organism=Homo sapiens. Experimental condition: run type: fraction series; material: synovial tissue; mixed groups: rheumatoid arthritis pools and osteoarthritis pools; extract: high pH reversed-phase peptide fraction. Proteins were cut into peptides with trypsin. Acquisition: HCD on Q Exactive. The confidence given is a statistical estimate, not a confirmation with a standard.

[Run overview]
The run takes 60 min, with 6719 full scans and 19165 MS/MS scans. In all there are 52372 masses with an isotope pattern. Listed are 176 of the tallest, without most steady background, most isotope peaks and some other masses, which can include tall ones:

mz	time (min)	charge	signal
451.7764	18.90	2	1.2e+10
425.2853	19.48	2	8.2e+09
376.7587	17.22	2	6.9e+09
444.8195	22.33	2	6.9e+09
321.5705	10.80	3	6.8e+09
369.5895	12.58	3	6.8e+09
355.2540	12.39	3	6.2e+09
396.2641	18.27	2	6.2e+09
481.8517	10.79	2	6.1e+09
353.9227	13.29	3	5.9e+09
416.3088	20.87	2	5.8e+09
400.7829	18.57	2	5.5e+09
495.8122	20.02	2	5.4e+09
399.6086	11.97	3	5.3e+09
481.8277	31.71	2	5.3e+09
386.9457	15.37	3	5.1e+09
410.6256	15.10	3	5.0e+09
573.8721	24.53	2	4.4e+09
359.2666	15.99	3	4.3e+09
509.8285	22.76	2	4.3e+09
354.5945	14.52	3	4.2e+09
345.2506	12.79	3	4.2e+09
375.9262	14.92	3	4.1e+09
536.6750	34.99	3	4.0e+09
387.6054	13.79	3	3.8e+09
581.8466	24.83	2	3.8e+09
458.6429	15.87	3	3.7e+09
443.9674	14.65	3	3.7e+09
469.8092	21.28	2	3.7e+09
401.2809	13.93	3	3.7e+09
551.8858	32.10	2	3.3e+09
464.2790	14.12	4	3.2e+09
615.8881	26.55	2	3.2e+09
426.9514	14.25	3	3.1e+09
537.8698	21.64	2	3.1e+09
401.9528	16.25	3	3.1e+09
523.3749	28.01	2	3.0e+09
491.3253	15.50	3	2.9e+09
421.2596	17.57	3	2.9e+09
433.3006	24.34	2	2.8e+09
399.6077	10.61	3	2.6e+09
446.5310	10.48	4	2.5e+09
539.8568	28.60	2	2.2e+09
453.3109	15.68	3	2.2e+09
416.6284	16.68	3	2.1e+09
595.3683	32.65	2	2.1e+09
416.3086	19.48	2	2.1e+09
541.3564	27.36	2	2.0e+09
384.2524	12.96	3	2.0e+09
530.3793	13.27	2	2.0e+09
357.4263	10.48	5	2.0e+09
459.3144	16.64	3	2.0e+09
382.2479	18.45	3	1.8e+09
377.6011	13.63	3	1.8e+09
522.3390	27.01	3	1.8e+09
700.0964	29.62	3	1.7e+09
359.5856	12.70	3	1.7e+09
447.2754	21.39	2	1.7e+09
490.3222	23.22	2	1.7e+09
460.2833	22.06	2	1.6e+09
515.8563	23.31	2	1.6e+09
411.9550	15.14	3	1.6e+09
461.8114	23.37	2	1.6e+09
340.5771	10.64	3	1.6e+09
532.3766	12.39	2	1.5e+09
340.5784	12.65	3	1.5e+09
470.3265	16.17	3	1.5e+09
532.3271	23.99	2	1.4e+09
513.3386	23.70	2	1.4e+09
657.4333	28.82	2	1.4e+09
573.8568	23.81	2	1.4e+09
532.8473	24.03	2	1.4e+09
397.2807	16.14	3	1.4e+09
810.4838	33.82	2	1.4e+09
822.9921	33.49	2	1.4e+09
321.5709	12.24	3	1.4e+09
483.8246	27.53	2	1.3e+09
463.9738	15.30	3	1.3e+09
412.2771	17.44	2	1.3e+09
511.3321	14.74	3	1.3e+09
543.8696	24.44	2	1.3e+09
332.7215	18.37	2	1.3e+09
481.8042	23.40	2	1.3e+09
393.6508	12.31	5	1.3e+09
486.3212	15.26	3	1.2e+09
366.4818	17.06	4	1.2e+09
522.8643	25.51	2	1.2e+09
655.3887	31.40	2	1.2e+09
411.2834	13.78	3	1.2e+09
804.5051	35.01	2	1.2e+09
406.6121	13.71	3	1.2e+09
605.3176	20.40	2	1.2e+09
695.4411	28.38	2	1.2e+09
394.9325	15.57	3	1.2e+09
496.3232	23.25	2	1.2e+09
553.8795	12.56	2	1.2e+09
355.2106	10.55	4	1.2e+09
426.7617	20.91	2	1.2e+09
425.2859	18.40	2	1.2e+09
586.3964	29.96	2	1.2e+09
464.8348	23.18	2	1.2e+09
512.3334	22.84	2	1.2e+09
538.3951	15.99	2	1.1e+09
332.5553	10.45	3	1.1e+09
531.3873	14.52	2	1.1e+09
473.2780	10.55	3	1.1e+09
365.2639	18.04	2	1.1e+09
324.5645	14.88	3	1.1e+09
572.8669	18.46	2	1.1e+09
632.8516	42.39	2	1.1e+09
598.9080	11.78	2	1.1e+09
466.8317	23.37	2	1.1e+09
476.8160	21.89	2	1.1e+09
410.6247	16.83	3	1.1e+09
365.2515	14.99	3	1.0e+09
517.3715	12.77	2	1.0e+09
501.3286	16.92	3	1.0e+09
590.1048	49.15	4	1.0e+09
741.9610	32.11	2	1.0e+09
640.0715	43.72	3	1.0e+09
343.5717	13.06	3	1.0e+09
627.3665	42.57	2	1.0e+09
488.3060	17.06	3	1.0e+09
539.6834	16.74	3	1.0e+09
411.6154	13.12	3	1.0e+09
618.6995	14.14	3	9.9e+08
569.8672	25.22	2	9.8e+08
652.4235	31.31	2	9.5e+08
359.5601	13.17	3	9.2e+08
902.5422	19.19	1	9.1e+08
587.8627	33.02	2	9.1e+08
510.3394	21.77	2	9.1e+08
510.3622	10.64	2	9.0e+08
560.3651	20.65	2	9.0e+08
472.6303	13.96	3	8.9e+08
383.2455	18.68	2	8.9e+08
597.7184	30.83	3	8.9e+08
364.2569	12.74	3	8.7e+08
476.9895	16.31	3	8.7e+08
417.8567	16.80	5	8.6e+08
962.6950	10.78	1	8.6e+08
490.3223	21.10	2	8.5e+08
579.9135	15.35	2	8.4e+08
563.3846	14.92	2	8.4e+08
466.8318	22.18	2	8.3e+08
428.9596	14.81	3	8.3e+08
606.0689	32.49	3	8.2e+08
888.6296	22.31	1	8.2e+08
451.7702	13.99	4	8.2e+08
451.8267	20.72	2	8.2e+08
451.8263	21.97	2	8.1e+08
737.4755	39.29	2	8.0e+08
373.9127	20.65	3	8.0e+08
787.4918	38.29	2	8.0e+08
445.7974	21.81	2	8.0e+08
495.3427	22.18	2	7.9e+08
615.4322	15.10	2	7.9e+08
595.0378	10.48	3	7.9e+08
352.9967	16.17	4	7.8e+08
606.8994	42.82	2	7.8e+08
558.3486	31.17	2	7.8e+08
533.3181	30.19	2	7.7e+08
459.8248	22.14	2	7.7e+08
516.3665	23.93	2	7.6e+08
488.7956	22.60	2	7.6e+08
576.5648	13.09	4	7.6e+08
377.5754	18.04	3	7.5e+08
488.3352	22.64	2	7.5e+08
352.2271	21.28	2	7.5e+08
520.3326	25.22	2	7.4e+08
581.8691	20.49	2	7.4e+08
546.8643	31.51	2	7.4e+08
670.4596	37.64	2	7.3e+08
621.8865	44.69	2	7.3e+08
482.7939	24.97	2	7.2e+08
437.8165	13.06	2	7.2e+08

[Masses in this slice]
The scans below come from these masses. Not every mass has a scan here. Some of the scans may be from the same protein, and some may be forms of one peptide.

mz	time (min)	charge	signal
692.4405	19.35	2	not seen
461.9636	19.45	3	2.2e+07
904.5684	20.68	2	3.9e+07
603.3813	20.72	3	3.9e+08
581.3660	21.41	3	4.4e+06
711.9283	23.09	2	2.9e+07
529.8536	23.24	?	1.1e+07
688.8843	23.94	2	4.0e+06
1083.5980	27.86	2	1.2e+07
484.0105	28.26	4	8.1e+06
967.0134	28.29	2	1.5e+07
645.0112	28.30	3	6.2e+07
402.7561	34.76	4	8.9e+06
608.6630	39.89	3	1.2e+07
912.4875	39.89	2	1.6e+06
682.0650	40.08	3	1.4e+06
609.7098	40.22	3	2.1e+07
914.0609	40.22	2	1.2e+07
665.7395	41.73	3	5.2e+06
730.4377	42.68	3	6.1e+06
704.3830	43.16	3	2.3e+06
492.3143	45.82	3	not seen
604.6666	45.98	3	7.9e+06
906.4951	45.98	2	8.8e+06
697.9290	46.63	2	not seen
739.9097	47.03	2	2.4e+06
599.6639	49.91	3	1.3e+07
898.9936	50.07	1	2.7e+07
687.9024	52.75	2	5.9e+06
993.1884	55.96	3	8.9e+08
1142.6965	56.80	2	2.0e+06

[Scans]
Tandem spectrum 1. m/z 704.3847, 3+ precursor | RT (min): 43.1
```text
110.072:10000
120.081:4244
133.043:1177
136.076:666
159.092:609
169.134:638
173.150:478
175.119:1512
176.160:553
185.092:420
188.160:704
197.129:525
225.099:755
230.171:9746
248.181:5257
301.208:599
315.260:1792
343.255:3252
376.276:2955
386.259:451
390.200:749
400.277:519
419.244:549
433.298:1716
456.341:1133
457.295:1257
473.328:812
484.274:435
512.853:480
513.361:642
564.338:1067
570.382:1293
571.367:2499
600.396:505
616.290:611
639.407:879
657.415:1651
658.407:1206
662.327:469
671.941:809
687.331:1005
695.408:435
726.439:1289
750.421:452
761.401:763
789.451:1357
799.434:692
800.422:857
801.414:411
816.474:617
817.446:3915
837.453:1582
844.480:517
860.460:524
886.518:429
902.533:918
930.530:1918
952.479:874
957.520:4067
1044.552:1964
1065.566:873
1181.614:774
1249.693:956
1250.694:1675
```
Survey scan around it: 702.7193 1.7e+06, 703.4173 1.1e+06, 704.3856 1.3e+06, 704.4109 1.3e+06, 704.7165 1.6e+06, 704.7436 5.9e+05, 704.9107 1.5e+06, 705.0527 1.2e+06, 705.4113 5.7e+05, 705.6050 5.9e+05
Explained peaks: {"110.07": "imm(H)", "133.04": "imm(C(cam))", "169.13": "internal-PV-CO", "175.12": "y1", "185.09": "internal-SP", "197.13": "internal-PV", "225.10": "internal-HS", "230.17": "intact tag", "315.26": "a1", "343.26": "b1", "419.24": "y3", "457.30": "b2", "570.38": "b3", "639.41": "b4-H2O", "657.42": "b4", "662.33": "y5", "761.40": "y6", "789.45": "a5", "799.43": "b5-H2O", "800.42": "b5-NH3", "817.45": "b5", "860.46": "y7", "902.53": "a6", "930.53": "b6", "957.52": "y8", "1044.55": "y9", "1181.61": "y10"}
Best candidate: [TMT6plex]-LNLSC[Carbamidomethyl]IHSPVVNELMR (prob. 99%)
Source protein: Nucleolar protein 58 (NOP58, Q9Y2X3)

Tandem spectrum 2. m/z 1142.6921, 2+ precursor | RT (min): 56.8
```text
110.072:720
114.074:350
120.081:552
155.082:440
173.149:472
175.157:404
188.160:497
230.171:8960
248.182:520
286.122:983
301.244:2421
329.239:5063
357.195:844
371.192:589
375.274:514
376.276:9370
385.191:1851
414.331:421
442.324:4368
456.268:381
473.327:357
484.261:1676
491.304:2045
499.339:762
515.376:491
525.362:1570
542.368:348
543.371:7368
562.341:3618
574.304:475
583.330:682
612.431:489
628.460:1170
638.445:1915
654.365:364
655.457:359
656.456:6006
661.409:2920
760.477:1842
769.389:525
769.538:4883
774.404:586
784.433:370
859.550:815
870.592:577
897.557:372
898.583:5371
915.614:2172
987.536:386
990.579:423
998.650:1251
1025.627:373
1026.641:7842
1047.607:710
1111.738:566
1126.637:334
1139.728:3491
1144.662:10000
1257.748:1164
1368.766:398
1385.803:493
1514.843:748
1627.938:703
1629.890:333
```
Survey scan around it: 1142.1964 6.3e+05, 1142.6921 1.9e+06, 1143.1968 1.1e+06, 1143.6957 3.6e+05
Explained peaks: {"155.08": "internal-PG", "230.17": "intact tag", "286.12": "internal-PGM", "301.24": "a1", "329.24": "b1", "371.19": "internal-LEQ", "376.28": "y1", "385.19": "internal-PGMV", "414.33": "a2", "442.32": "b2", "484.26": "internal-PGMVV", "491.30": "y2", "515.38": "a3", "525.36": "b3-H2O", "543.37": "b3", "562.34": "y3", "583.33": "internal-PGMVVV", "628.46": "a4", "638.45": "b4-H2O", "656.46": "b4", "661.41": "y4", "760.48": "y5", "769.54": "b5", "859.55": "y6", "870.59": "a6", "898.58": "b6", "990.58": "y7", "998.65": "a7", "1026.64": "b7", "1047.61": "y8", "1111.74": "a8", "1139.73": "b8", "1144.66": "y9", "1257.75": "y10", "1385.80": "y11", "1514.84": "y12", "1627.94": "y13"}
Best candidate: [TMT6plex]-VLTILEQIPGMVVVADK[TMT6plex] at M+1 (prob. 99%)
Source protein: Putative phospholipase B-like 2 (PLBD2, Q8NHP8)

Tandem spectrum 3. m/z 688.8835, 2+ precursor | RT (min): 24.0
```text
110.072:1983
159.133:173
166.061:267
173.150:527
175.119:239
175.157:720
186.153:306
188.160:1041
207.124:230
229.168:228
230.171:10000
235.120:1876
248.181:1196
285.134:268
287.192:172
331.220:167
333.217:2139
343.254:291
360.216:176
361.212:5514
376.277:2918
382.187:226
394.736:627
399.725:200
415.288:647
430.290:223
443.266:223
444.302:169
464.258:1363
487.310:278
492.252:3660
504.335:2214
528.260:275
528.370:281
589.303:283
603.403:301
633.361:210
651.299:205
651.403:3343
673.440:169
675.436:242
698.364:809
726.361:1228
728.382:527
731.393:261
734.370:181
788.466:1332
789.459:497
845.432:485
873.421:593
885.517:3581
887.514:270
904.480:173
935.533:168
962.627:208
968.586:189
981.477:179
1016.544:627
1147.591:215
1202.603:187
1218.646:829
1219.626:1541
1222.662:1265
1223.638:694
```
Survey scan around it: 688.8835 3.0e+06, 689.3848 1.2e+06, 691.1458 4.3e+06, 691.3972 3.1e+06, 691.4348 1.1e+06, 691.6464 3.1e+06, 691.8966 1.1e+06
Explained peaks: {"110.07": "imm(H)", "207.12": "internal-PH-CO", "230.17": "intact tag", "235.12": "internal-PH", "285.13": "internal-HF", "333.22": "a1", "361.21": "b1", "376.28": "y1", "382.19": "internal-PHF", "394.74": "y4 2+", "443.27": "y5 2+", "464.26": "a2", "487.31": "y2-NH3", "492.25": "b2", "504.34": "y2", "589.30": "b3", "651.40": "y3", "726.36": "b4", "788.47": "y4", "885.52": "y5"}
Best candidate: [TMT6plex]-MMPHFQK[TMT6plex] (prob. 99%)
Source protein: Protein disulfide-isomerase A5 (PDIA5, Q14554)

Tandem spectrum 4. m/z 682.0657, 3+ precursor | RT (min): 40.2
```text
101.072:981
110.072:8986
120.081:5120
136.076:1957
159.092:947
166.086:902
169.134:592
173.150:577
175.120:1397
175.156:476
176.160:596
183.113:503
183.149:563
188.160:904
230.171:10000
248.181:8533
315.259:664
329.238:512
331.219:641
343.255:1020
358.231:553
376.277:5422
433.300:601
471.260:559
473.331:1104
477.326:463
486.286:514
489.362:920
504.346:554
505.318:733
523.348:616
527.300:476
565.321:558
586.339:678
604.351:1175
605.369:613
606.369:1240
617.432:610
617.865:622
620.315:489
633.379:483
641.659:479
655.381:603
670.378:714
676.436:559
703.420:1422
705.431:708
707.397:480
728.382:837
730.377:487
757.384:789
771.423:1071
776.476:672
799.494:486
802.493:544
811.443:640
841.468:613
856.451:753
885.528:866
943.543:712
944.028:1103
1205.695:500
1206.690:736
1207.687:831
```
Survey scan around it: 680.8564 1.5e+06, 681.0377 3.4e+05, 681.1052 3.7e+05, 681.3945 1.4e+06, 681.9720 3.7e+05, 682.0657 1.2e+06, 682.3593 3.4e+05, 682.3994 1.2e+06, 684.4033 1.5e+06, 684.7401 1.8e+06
Explained peaks: {"101.07": "imm(Q)", "159.09": "imm(W)", "230.17": "intact tag", "358.23": "b1", "376.28": "y1", "486.29": "b2", "505.32": "y2", "606.37": "y3", "670.38": "b9 2+", "705.43": "y4", "776.48": "y5", "811.44": "b4-NH3"}
Best candidate: [TMT6plex]-QQWRPVLMAVTEK[TMT6plex] (prob. 90%)
Source protein: Beta-2-syntrophin (SNTB2, Q13425)

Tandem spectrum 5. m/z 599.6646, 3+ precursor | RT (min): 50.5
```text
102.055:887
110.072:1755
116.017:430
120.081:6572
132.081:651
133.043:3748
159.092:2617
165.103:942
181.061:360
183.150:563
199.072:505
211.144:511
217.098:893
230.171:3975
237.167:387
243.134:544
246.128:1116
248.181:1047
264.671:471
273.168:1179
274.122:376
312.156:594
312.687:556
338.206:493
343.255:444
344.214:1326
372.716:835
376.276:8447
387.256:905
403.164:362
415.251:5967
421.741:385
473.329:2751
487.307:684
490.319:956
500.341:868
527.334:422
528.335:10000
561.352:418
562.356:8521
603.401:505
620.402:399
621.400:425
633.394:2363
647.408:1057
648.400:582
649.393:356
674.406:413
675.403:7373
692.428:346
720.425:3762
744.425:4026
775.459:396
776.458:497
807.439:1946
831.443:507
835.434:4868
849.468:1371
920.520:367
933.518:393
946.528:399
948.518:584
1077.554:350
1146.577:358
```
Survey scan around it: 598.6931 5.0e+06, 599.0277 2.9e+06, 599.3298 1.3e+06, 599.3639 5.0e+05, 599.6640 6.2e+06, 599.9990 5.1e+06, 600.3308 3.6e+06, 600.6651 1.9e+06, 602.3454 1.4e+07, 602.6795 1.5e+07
Explained peaks: {"102.06": "imm(E)", "120.08": "imm(F)", "133.04": "imm(C(cam))", "159.09": "imm(W)", "230.17": "intact tag", "243.13": "internal-LE", "246.13": "internal-C[Carbamidomethyl]L-CO", "273.17": "y2-NH3 2+", "274.12": "internal-C[Carbamidomethyl]L", "344.21": "b1", "376.28": "y1", "387.26": "a2", "403.16": "internal-C[Carbamidomethyl]LE", "415.25": "b2", "500.34": "a3", "528.34": "b3", "562.36": "y2", "633.39": "y3", "647.41": "a4", "675.40": "b4", "720.43": "y4", "807.44": "a5", "835.43": "b5", "849.47": "y5", "920.52": "a6", "948.52": "b6", "1077.55": "b7", "1146.58": "b8-H2O"}
Best candidate: [TMT6plex]-NALFC[Carbamidomethyl]LESAWK[TMT6plex] (prob. 99%)
Source protein: Alpha-2-macroglobulin (A2M, P01023)

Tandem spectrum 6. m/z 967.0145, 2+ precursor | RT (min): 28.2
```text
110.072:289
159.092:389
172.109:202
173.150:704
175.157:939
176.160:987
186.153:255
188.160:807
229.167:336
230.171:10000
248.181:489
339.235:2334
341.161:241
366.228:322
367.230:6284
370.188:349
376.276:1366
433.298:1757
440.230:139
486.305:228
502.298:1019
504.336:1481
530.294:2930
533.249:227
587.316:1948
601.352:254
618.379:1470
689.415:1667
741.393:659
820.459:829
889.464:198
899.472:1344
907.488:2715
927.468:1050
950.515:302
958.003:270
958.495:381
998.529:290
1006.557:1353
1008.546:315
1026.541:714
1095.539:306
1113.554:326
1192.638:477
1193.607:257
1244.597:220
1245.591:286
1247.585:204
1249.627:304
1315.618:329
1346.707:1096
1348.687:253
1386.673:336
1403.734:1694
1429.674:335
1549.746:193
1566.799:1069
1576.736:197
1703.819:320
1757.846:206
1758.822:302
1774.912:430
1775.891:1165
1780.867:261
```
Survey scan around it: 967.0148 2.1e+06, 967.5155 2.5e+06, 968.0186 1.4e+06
Explained peaks: {"110.07": "imm(H)", "159.09": "imm(W)", "230.17": "intact tag", "339.24": "a1", "341.16": "internal-PGW", "367.23": "b1", "376.28": "y1", "433.30": "y2", "440.23": "internal-PGWV", "502.30": "a2", "504.34": "y3", "530.29": "b2", "587.32": "b3", "601.35": "y4-NH3", "618.38": "y4", "689.42": "y5", "741.39": "b5", "820.46": "y6", "899.47": "a6", "907.49": "y7", "927.47": "b6", "958.00": "precursor-H2O 2+", "958.50": "precursor-NH3 2+", "1006.56": "y8", "1026.54": "b7", "1192.64": "y9", "1346.71": "y11", "1403.73": "y12", "1566.80": "y13"}
Best candidate: [TMT6plex]-HYGPGWVSMANAGK[TMT6plex] (prob. 99%)
Source protein: Peptidyl-prolyl cis-trans isomerase B (PPIB, P23284)

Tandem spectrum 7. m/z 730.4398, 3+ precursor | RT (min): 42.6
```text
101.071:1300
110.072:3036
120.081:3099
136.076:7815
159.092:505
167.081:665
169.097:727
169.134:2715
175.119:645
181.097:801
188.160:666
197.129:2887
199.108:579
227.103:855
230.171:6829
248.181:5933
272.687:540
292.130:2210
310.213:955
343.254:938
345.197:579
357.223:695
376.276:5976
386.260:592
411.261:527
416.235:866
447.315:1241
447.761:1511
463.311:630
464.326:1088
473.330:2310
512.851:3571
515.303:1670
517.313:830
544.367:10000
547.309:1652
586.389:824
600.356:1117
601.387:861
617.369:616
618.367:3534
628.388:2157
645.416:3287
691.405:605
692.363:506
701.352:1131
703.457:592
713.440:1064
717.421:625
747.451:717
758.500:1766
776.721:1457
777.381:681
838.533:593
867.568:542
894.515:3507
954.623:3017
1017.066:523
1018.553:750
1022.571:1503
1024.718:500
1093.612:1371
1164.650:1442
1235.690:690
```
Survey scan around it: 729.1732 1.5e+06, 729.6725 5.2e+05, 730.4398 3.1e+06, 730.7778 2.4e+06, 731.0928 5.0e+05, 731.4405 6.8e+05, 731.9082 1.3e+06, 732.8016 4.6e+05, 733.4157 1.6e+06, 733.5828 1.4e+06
Explained peaks: {"101.07": "imm(Q)", "136.08": "imm(Y)", "169.10": "internal-AP", "169.13": "internal-PV-CO", "181.10": "internal-TP-H2O", "197.13": "internal-PV", "199.11": "internal-TP", "230.17": "intact tag", "272.69": "y3 2+", "292.13": "internal-YQ", "310.21": "internal-PVL", "343.25": "b1", "376.28": "y1", "411.26": "internal-PVLT", "447.32": "y2", "544.37": "y3", "600.36": "b4-H2O", "618.37": "b4", "628.39": "y4-NH3", "645.42": "y4", "713.44": "b5-H2O", "758.50": "y5", "894.52": "b6", "954.62": "y7", "1022.57": "b7", "1093.61": "b8", "1164.65": "b9", "1235.69": "b10"}
Best candidate: [TMT6plex]-ISSTLYQAAAPVLTPAK[TMT6plex] (prob. 99%)
Source protein: Dolichyl-diphosphooligosaccharide--protein glycosyltransferase subunit KCP2 (KRTCAP2, Q8N6L1)

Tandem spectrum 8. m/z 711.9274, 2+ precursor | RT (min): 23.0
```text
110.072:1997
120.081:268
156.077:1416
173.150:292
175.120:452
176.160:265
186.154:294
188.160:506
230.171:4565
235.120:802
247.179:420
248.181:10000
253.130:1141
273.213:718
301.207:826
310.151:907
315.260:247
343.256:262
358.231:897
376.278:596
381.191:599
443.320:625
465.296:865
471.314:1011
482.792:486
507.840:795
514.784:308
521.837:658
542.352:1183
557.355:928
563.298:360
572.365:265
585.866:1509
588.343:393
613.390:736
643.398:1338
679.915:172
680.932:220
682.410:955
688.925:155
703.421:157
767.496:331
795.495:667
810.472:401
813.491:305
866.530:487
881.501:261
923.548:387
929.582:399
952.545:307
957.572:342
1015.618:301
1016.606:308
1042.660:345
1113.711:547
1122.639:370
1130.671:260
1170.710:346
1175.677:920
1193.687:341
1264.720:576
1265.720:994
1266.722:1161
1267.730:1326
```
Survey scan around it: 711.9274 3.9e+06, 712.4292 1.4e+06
Explained peaks: no ion series assigned
Best candidate: no reliable match

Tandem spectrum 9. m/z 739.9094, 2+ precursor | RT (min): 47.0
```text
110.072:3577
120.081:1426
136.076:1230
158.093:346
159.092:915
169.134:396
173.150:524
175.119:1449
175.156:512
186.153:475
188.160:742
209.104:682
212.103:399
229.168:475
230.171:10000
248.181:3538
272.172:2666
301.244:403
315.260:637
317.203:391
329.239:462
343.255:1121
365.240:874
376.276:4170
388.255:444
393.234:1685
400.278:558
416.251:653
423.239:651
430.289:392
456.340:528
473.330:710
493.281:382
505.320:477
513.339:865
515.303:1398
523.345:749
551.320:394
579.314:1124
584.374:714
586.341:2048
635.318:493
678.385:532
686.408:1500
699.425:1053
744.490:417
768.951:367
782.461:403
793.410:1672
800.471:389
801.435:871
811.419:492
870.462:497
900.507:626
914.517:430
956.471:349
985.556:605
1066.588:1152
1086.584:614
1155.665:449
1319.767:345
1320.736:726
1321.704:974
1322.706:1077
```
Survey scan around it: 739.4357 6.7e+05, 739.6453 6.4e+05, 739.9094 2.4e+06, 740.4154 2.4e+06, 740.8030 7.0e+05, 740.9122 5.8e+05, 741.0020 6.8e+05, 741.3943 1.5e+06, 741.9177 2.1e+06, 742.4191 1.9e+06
Explained peaks: {"120.08": "imm(F)", "136.08": "imm(Y)", "159.09": "imm(W)", "230.17": "intact tag", "365.24": "a1", "376.28": "y1", "393.23": "b1", "523.35": "y2", "551.32": "a2", "579.31": "b2", "678.39": "b3", "686.41": "y3", "793.41": "b4", "801.44": "y4", "900.51": "y5", "956.47": "b5", "1086.58": "y6"}
Best candidate: [TMT6plex]-YWVDYFK[TMT6plex] (prob. 99%)
Source protein: Neutral cholesterol ester hydrolase 1 (NCEH1, Q6PIU2)

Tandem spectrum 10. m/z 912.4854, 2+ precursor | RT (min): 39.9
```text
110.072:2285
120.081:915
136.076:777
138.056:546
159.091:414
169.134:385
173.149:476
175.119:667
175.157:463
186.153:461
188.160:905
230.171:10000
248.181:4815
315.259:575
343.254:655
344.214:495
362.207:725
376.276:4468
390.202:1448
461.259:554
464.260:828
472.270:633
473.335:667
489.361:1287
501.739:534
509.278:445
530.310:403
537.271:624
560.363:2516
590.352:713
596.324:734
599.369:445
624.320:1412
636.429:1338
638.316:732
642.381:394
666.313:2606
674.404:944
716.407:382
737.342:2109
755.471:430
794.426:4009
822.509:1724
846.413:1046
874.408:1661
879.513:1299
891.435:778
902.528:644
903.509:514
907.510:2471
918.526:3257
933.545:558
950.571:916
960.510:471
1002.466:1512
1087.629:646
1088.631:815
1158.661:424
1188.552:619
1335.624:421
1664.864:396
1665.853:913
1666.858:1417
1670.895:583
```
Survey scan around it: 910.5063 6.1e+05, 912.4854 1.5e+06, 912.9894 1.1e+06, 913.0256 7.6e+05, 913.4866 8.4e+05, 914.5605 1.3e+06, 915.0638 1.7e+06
Explained peaks: {"110.07": "imm(H)", "120.08": "imm(F)", "159.09": "imm(W)", "230.17": "intact tag", "362.21": "a1", "376.28": "y1", "390.20": "b1", "489.36": "y2", "501.74": "b6 2+", "509.28": "a2", "537.27": "b2", "636.43": "y3", "638.32": "a3", "666.31": "b3", "737.34": "b4", "822.51": "y4", "846.41": "a5", "874.41": "b5", "933.55": "y5-NH3", "950.57": "y5", "1002.47": "b6", "1087.63": "y6", "1088.63": "y6 13C", "1158.66": "y7", "1188.55": "b7", "1335.62": "b8"}
Best candidate: [TMT6plex]-C[Carbamidomethyl]FEAHQWFLK[TMT6plex] (prob. 99%)
Source protein: Protein PML (PML, P29590)

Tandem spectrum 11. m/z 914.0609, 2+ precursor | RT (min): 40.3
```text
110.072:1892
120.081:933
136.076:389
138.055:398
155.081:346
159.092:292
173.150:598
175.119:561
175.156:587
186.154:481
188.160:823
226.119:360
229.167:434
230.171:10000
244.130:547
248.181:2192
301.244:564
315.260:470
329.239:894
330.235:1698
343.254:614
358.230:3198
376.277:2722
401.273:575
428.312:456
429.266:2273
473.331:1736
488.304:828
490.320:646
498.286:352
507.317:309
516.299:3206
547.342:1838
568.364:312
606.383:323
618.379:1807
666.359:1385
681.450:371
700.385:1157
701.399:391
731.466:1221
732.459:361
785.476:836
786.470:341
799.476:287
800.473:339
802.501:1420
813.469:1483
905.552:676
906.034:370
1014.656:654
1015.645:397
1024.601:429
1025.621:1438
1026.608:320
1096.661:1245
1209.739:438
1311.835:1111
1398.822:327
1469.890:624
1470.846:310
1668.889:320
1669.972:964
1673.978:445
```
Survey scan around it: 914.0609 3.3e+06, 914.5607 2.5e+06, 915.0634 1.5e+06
Explained peaks: {"230.17": "intact tag", "330.24": "a1", "358.23": "b1", "376.28": "y1", "401.27": "a2", "429.27": "b2", "488.30": "a3", "490.32": "y2", "498.29": "b3-H2O", "516.30": "b3", "547.34": "y3", "618.38": "y4", "700.39": "b5", "731.47": "y5", "785.48": "y6-NH3", "802.50": "y6", "813.47": "b6", "905.55": "precursor-NH3 2+", "1014.66": "y8", "1025.62": "b8", "1096.66": "b9", "1209.74": "b10", "1311.84": "y11", "1469.89": "y13"}
Best candidate: [TMT6plex]-QASPSIVIALAGNK[TMT6plex] (prob. 99%)
Source protein: Ras-related protein Rab-5B (RAB5B, P61020)

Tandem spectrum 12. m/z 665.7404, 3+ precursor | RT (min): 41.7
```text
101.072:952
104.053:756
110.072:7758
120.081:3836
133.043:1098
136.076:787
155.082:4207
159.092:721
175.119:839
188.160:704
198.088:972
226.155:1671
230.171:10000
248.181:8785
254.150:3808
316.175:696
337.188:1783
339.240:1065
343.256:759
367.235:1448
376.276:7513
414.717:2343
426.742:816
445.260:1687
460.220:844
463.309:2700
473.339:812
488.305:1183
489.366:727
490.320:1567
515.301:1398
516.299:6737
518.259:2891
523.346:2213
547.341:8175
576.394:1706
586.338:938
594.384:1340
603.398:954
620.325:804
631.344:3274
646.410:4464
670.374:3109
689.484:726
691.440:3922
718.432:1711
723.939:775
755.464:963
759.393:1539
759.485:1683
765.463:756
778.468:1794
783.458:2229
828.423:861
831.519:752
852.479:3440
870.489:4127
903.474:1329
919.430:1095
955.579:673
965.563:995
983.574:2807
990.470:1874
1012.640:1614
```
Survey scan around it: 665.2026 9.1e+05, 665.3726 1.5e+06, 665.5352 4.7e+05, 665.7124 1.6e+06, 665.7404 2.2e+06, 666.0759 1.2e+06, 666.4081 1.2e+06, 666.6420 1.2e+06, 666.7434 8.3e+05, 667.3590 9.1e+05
Explained peaks: {"101.07": "imm(Q)", "230.17": "intact tag", "254.15": "internal-PGV", "367.24": "internal-LPGV", "376.28": "y1", "445.26": "b2", "488.31": "a3", "490.32": "y2", "516.30": "b3", "547.34": "y3", "646.41": "y4", "670.37": "b5", "755.46": "a6", "783.46": "b6", "852.48": "b7-H2O", "870.49": "b7", "955.58": "a8", "965.56": "b8-H2O", "983.57": "b8", "1012.64": "y8"}
Best candidate: [TMT6plex]-SQAPGISLPGVLVGNK[TMT6plex] (prob. 99%)
Source protein: Intraflagellar transport protein 27 homolog (IFT27, Q9BW83)
Further peaks fit a co-eluting peptide: [TMT6plex]-GC[Carbamidomethyl]ALQC[Carbamidomethyl]AILSPAFK[TMT6plex], charge 3, m/z 665.37; its peaks: b3 518.26, y2 523.35, y3 594.38, b4 631.34, y4 691.44, y5 778.47, b6 919.43, b7 990.47

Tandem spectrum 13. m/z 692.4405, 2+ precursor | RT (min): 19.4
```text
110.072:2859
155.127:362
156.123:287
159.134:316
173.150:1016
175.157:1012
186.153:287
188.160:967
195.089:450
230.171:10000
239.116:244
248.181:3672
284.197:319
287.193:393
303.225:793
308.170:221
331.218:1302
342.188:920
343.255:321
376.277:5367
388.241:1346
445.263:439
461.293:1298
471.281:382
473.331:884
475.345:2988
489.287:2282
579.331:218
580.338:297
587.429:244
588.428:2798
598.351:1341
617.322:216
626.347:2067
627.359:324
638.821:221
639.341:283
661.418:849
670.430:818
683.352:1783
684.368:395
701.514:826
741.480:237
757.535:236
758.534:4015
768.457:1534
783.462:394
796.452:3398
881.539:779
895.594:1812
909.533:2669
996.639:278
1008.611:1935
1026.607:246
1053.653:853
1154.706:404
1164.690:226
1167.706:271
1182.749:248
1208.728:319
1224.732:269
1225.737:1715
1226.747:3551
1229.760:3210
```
Explained peaks: {"110.07": "imm(H)", "195.09": "internal-HG", "230.17": "intact tag", "239.12": "internal-TH", "284.20": "internal-GLL", "303.23": "a1", "308.17": "internal-HGL", "331.22": "b1", "342.19": "b5 2+", "376.28": "y1", "388.24": "b2", "461.29": "a3", "471.28": "b3-H2O", "475.35": "y2", "489.29": "b3", "588.43": "y3", "598.35": "a4", "626.35": "b4", "701.51": "y4", "758.53": "y5", "768.46": "a6", "796.45": "b6", "881.54": "a7", "895.59": "y6", "909.53": "b7", "996.64": "y7", "1008.61": "b8", "1053.65": "y8"}
Best candidate: [TMT6plex]-TGTHGLLVK[TMT6plex] (prob. 99%)
Source protein: Alpha-2-macroglobulin (A2M, P01023)

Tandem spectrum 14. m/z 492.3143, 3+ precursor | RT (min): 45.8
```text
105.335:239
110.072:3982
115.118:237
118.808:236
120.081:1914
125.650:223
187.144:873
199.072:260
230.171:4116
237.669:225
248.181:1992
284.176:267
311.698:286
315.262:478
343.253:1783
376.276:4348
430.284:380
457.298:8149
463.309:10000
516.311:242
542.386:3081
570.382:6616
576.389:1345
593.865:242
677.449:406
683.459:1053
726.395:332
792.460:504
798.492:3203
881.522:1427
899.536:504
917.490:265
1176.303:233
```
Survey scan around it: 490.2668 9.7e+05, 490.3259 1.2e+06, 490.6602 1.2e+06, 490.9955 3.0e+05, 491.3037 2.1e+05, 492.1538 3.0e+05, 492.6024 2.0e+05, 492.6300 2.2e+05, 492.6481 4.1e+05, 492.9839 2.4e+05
Explained peaks: {"230.17": "intact tag", "315.26": "a1", "343.25": "b1", "376.28": "y1", "457.30": "b2", "463.31": "y2", "542.39": "a3", "570.38": "b3", "576.39": "y3", "677.45": "y4", "683.46": "b4", "792.46": "y5", "798.49": "b5", "881.52": "b6-H2O", "899.54": "b6"}
Best candidate: [TMT6plex]-LNILDTLSK[TMT6plex] (prob. 99%)
Source protein: 26S proteasome non-ATPase regulatory subunit 2 (PSMD2, Q13200)

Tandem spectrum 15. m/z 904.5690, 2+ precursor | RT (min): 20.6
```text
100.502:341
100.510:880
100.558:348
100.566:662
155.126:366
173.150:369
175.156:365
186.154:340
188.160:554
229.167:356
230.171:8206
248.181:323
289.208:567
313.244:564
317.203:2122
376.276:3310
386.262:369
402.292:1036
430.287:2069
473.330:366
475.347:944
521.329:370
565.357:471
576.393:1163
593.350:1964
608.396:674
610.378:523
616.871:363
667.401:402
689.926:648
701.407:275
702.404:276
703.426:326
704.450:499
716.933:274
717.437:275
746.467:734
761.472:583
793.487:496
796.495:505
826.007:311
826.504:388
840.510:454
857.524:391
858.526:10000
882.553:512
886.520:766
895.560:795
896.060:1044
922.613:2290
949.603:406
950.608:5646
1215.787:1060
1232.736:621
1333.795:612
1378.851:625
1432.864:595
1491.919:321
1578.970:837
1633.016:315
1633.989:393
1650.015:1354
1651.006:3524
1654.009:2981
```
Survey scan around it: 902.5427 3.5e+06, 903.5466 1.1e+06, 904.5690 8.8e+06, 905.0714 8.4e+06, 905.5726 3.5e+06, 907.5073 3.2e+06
Explained peaks: {"230.17": "intact tag", "289.21": "a1", "317.20": "b1", "376.28": "y1", "402.29": "a2", "430.29": "b2", "475.35": "y2", "521.33": "internal-YK[TMT6plex]", "565.36": "a3", "576.39": "y3", "593.35": "b3", "608.40": "y7 2+", "616.87": "b7 2+", "667.40": "b8 2+", "689.93": "y8 2+", "704.45": "y4", "716.93": "b9 2+", "717.44": "b9 2+ 13C", "746.47": "y9 2+", "761.47": "y5", "840.51": "y6-H2O", "858.53": "y6", "895.56": "precursor-H2O 2+", "896.06": "precursor-NH3 2+", "922.61": "a4", "950.61": "b4", "1215.79": "y7", "1232.74": "b7", "1333.80": "b8", "1378.85": "y8", "1432.86": "b9", "1491.92": "y9"}
Best candidate: [TMT6plex]-SIYK[TMT6plex]PGQTVK[TMT6plex] (prob. 99%)
Source protein: Alpha-2-macroglobulin (A2M, P01023)

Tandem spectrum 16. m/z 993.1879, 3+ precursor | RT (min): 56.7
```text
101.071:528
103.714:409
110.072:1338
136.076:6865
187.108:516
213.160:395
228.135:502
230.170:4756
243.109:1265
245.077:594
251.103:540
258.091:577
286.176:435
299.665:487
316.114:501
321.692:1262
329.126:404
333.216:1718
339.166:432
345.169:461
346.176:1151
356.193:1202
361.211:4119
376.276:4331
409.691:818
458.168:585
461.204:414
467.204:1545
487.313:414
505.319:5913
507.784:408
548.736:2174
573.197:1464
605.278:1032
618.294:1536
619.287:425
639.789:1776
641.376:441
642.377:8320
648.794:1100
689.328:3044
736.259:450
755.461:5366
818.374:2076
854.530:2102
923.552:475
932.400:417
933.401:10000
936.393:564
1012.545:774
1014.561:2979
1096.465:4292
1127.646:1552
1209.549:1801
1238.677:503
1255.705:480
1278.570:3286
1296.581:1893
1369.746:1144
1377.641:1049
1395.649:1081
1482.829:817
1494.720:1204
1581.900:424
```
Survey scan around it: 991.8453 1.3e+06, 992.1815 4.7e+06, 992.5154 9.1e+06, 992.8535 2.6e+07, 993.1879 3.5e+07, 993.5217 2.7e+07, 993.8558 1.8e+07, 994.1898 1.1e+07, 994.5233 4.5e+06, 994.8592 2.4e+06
Explained peaks: no ion series assigned
Best candidate: not identified

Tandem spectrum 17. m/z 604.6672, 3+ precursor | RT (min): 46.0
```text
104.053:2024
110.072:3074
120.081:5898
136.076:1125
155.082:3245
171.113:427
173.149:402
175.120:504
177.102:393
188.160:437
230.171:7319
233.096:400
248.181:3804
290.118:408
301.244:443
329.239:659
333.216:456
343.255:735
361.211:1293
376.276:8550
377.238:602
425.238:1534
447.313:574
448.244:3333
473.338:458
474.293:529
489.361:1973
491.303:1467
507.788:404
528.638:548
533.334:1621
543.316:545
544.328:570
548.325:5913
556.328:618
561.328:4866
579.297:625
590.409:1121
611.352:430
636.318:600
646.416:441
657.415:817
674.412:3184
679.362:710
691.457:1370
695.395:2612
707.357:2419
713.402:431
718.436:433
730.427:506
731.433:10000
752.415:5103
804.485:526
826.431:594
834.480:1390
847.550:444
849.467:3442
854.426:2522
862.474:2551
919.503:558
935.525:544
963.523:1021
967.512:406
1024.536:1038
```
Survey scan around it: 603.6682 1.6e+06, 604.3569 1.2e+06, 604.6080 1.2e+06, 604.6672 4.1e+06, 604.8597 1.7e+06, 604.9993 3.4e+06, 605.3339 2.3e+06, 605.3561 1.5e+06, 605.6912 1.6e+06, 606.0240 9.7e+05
Explained peaks: {"104.05": "imm(M)", "120.08": "imm(F)", "155.08": "internal-PG", "171.11": "internal-LG", "230.17": "intact tag", "233.10": "internal-MT", "290.12": "internal-GMT", "333.22": "a1", "361.21": "b1", "376.28": "y1", "425.24": "y6 2+", "448.24": "b2", "491.30": "y2", "533.33": "a3", "543.32": "b3-H2O", "548.33": "y3", "561.33": "b3", "646.42": "a4", "674.41": "b4", "695.40": "y4", "731.43": "b5", "752.42": "y5", "834.48": "a6", "849.47": "y6", "862.47": "b6", "935.53": "a7", "963.52": "b7"}
Best candidate: [TMT6plex]-MSILGMTPGFGDK[TMT6plex] (prob. 99%)
Source protein: Glutamate dehydrogenase 1, mitochondrial (GLUD1, P00367)

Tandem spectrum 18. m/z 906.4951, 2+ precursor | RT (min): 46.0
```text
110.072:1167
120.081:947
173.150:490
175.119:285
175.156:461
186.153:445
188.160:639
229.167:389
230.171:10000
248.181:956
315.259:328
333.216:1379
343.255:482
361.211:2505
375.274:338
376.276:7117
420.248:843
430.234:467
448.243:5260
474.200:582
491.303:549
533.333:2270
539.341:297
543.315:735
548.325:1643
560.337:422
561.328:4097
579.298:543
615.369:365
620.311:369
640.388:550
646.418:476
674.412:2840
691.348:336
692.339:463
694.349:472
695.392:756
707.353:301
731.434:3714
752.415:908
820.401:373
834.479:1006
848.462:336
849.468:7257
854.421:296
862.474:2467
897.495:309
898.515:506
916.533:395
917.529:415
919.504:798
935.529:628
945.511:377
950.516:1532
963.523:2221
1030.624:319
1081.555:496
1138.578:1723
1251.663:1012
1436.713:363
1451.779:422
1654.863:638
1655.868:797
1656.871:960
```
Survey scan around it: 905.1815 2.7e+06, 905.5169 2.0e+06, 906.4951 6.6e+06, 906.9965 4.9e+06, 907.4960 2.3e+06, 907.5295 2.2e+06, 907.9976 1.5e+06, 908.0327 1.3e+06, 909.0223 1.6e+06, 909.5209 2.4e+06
Same neutral mass as scan 17, in a different charge state and at about the same time. Recurring here: scan 17's b6, b7, y1, y2, y3, y4, y5 and y6.
Explained peaks: {"120.08": "imm(F)", "230.17": "intact tag", "333.22": "a1", "361.21": "b1", "376.28": "y1", "420.25": "a2", "430.23": "b2-H2O", "448.24": "b2", "474.20": "internal-PGFGD", "491.30": "y2", "533.33": "a3", "543.32": "b3-H2O", "548.33": "y3", "561.33": "b3", "646.42": "a4", "674.41": "b4", "695.39": "y4", "731.43": "b5", "752.42": "y5", "834.48": "a6", "849.47": "y6", "862.47": "b6", "897.50": "precursor-H2O 2+", "935.53": "a7", "945.51": "b7-H2O", "950.52": "y7", "963.52": "b7", "1081.56": "y8", "1138.58": "y9", "1251.66": "y10", "1436.71": "b12", "1451.78": "y12"}
Best candidate: [TMT6plex]-MSILGMTPGFGDK[TMT6plex] (prob. 99%)
Source protein: Glutamate dehydrogenase 1, mitochondrial (GLUD1, P00367)

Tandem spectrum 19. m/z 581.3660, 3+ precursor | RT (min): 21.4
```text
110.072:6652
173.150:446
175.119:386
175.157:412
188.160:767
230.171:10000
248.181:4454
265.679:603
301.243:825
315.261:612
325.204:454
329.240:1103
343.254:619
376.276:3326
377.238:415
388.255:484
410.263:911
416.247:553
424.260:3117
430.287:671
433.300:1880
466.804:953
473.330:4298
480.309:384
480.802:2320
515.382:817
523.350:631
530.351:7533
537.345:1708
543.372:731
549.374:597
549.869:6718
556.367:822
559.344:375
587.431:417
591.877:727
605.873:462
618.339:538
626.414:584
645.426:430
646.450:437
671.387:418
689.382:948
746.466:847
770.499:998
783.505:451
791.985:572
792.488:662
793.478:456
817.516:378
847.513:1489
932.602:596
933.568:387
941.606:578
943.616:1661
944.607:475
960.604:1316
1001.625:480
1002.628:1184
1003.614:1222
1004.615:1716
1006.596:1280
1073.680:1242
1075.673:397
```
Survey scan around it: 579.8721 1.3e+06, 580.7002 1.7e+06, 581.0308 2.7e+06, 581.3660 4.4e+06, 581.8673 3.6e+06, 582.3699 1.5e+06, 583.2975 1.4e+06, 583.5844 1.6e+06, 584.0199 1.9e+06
Explained peaks: {"110.07": "imm(H)", "230.17": "intact tag", "265.68": "y3 2+", "376.28": "y1", "424.26": "b3 2+", "433.30": "y2", "480.80": "b4 2+", "530.35": "y3", "537.35": "b5 2+", "587.43": "b1", "605.87": "b6 2+", "847.51": "b3", "932.60": "a4", "960.60": "b4", "1004.62": "y7-H2O", "1073.68": "b5"}
Best candidate: [TMT6plex]-K[TMT6plex]MEILHPGK[TMT6plex] at M+2 (prob. 99%)
Source protein: Complement component C6 (C6, P13671)

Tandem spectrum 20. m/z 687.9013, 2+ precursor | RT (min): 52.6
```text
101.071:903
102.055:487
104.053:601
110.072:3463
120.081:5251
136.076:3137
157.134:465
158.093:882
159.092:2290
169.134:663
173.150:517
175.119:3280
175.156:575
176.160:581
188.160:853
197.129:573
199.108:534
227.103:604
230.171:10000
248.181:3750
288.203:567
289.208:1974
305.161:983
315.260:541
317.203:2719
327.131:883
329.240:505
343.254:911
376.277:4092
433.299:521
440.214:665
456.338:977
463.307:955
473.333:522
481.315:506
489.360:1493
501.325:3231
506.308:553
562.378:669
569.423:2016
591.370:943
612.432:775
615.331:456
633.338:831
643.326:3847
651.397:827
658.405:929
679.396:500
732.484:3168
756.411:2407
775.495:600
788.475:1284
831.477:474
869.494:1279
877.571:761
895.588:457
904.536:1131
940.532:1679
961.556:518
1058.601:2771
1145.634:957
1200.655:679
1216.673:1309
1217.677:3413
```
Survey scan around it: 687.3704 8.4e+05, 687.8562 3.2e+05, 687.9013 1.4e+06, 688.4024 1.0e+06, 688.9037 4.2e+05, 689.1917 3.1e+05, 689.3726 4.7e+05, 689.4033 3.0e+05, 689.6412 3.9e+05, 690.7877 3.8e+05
Explained peaks: {"120.08": "imm(F)", "158.09": "y1-NH3", "175.12": "y1", "230.17": "intact tag", "289.21": "a1", "305.16": "y2-NH3", "317.20": "b1", "327.13": "internal-PND", "440.21": "internal-PNDL", "506.31": "y4", "615.33": "a4", "643.33": "b4", "679.40": "precursor-NH3 2+", "732.48": "y6", "756.41": "b5", "869.49": "b6", "940.53": "b7", "961.56": "y8", "1058.60": "y9"}
Best candidate: [TMT6plex]-SPNDLLALFR (prob. 99%)
Source protein: Peroxidasin homolog (PXDN, Q92626)

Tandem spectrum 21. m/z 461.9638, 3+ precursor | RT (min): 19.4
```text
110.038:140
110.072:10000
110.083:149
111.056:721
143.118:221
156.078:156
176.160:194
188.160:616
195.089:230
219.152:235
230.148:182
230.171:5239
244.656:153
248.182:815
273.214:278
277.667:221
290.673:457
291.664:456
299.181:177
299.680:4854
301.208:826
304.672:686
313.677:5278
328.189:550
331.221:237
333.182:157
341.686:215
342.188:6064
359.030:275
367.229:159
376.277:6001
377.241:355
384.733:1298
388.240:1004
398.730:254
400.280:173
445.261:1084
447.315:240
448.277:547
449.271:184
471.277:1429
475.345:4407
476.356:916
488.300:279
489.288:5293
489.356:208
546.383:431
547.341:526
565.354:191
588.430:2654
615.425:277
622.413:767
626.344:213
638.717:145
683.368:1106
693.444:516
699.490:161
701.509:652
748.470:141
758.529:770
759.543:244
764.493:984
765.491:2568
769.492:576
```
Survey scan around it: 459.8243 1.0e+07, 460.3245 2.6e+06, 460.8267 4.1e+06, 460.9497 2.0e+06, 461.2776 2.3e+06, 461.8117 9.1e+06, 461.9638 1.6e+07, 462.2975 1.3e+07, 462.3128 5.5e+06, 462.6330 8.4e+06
The same neutral mass as scan 13, in a different charge state and at about the same time. Shared peaks include that scan's b3, b4, b5 2+, y1, y2, y3, y4 and y5.
Explained peaks: {"110.07": "imm(H)", "195.09": "internal-HG", "230.17": "intact tag", "304.67": "b4-H2O 2+", "313.68": "b4 2+", "331.22": "b1", "333.18": "b5-H2O 2+", "342.19": "b5 2+", "376.28": "y1", "388.24": "b2", "398.73": "b6 2+", "471.28": "b3-H2O", "475.35": "y2", "489.29": "b3", "588.43": "y3", "626.34": "b4", "683.37": "b5", "701.51": "y4", "758.53": "y5"}
Best candidate: [TMT6plex]-TGTHGLLVK[TMT6plex] (prob. 99%)
Source protein: Alpha-2-macroglobulin (A2M, P01023)

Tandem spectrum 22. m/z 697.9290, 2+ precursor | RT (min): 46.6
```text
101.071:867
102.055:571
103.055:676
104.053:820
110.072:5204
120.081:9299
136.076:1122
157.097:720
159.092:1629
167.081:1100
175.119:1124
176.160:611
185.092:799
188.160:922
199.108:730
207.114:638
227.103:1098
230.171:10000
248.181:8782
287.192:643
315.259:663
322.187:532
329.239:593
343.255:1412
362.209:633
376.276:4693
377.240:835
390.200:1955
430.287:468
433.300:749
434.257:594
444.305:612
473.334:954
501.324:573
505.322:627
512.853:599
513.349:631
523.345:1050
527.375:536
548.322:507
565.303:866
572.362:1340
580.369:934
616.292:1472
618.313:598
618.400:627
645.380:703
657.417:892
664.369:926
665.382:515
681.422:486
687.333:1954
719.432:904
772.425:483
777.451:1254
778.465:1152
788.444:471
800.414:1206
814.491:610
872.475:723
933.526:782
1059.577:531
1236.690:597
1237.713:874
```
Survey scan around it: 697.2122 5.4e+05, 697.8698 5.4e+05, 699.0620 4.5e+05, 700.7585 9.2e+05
Explained peaks: {"102.06": "imm(E)", "104.05": "imm(M)", "120.08": "imm(F)", "230.17": "intact tag", "287.19": "b1", "376.28": "y1", "434.26": "b2", "505.32": "y2", "565.30": "b3", "618.40": "y3", "664.37": "b4", "777.45": "b5"}
Best candidate: [TMT6plex]-GFMVLIEK[TMT6plex] (prob. 99%)
Source protein: Phosphatidylinositol-3,5-bisphosphate 3-phosphatase MTMR6 (MTMR6, Q9Y217) (or a close relative)

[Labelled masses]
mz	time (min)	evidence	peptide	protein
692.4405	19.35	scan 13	[TMT6plex]-TGTHGLLVK[TMT6plex]	A2M
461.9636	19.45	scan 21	[TMT6plex]-TGTHGLLVK[TMT6plex]	A2M
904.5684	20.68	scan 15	[TMT6plex]-SIYK[TMT6plex]PGQTVK[TMT6plex]	A2M
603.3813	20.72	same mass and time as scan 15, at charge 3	[TMT6plex]-SIYK[TMT6plex]PGQTVK[TMT6plex]	A2M
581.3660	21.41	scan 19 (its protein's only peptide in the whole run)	[TMT6plex]-K[TMT6plex]MEILHPGK[TMT6plex] at M+2	C6 (rests on one peptide)
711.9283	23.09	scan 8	unassigned	-
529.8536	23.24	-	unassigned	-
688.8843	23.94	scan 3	[TMT6plex]-MMPHFQK[TMT6plex]	PDIA5
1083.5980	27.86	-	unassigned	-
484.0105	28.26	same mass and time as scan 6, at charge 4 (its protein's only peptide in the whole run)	[TMT6plex]-HYGPGWVSMANAGK[TMT6plex]	PPIB (rests on one peptide)
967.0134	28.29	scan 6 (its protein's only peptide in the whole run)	[TMT6plex]-HYGPGWVSMANAGK[TMT6plex]	PPIB (rests on one peptide)
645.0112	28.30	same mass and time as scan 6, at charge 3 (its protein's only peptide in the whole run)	[TMT6plex]-HYGPGWVSMANAGK[TMT6plex]	PPIB (rests on one peptide)
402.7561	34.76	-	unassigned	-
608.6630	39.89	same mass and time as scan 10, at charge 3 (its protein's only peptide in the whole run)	[TMT6plex]-C[Carbamidomethyl]FEAHQWFLK[TMT6plex]	PML (rests on one peptide)
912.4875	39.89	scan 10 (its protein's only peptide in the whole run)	[TMT6plex]-C[Carbamidomethyl]FEAHQWFLK[TMT6plex]	PML (rests on one peptide)
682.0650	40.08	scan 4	[TMT6plex]-QQWRPVLMAVTEK[TMT6plex]	SNTB2
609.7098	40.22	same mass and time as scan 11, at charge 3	[TMT6plex]-QASPSIVIALAGNK[TMT6plex]	RAB5B
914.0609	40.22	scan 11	[TMT6plex]-QASPSIVIALAGNK[TMT6plex]	RAB5B
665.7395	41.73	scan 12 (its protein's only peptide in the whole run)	[TMT6plex]-SQAPGISLPGVLVGNK[TMT6plex]	IFT27 (rests on one peptide)
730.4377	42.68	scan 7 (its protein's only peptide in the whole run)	[TMT6plex]-ISSTLYQAAAPVLTPAK[TMT6plex]	KRTCAP2 (rests on one peptide)
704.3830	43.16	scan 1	[TMT6plex]-LNLSC[Carbamidomethyl]IHSPVVNELMR	NOP58
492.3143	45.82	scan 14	[TMT6plex]-LNILDTLSK[TMT6plex]	PSMD2
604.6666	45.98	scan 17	[TMT6plex]-MSILGMTPGFGDK[TMT6plex]	GLUD1
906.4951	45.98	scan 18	[TMT6plex]-MSILGMTPGFGDK[TMT6plex]	GLUD1
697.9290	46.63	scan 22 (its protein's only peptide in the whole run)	[TMT6plex]-GFMVLIEK[TMT6plex]	MTMR6 (or a close relative) (rests on one peptide)
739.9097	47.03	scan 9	[TMT6plex]-YWVDYFK[TMT6plex]	NCEH1
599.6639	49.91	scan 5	[TMT6plex]-NALFC[Carbamidomethyl]LESAWK[TMT6plex]	A2M
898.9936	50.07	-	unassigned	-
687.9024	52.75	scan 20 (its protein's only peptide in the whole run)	[TMT6plex]-SPNDLLALFR	PXDN (rests on one peptide)
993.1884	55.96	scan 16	unassigned	-
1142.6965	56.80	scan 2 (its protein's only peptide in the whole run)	[TMT6plex]-VLTILEQIPGMVVVADK[TMT6plex] at M+1	PLBD2 (rests on one peptide)

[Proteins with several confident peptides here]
- Scans 5, 13, 15 and 21: 3 peptides of Alpha-2-macroglobulin (A2M, P01023). These scans cover residues 136-145, 508-516 and 1123-1133 of its 1474 residues.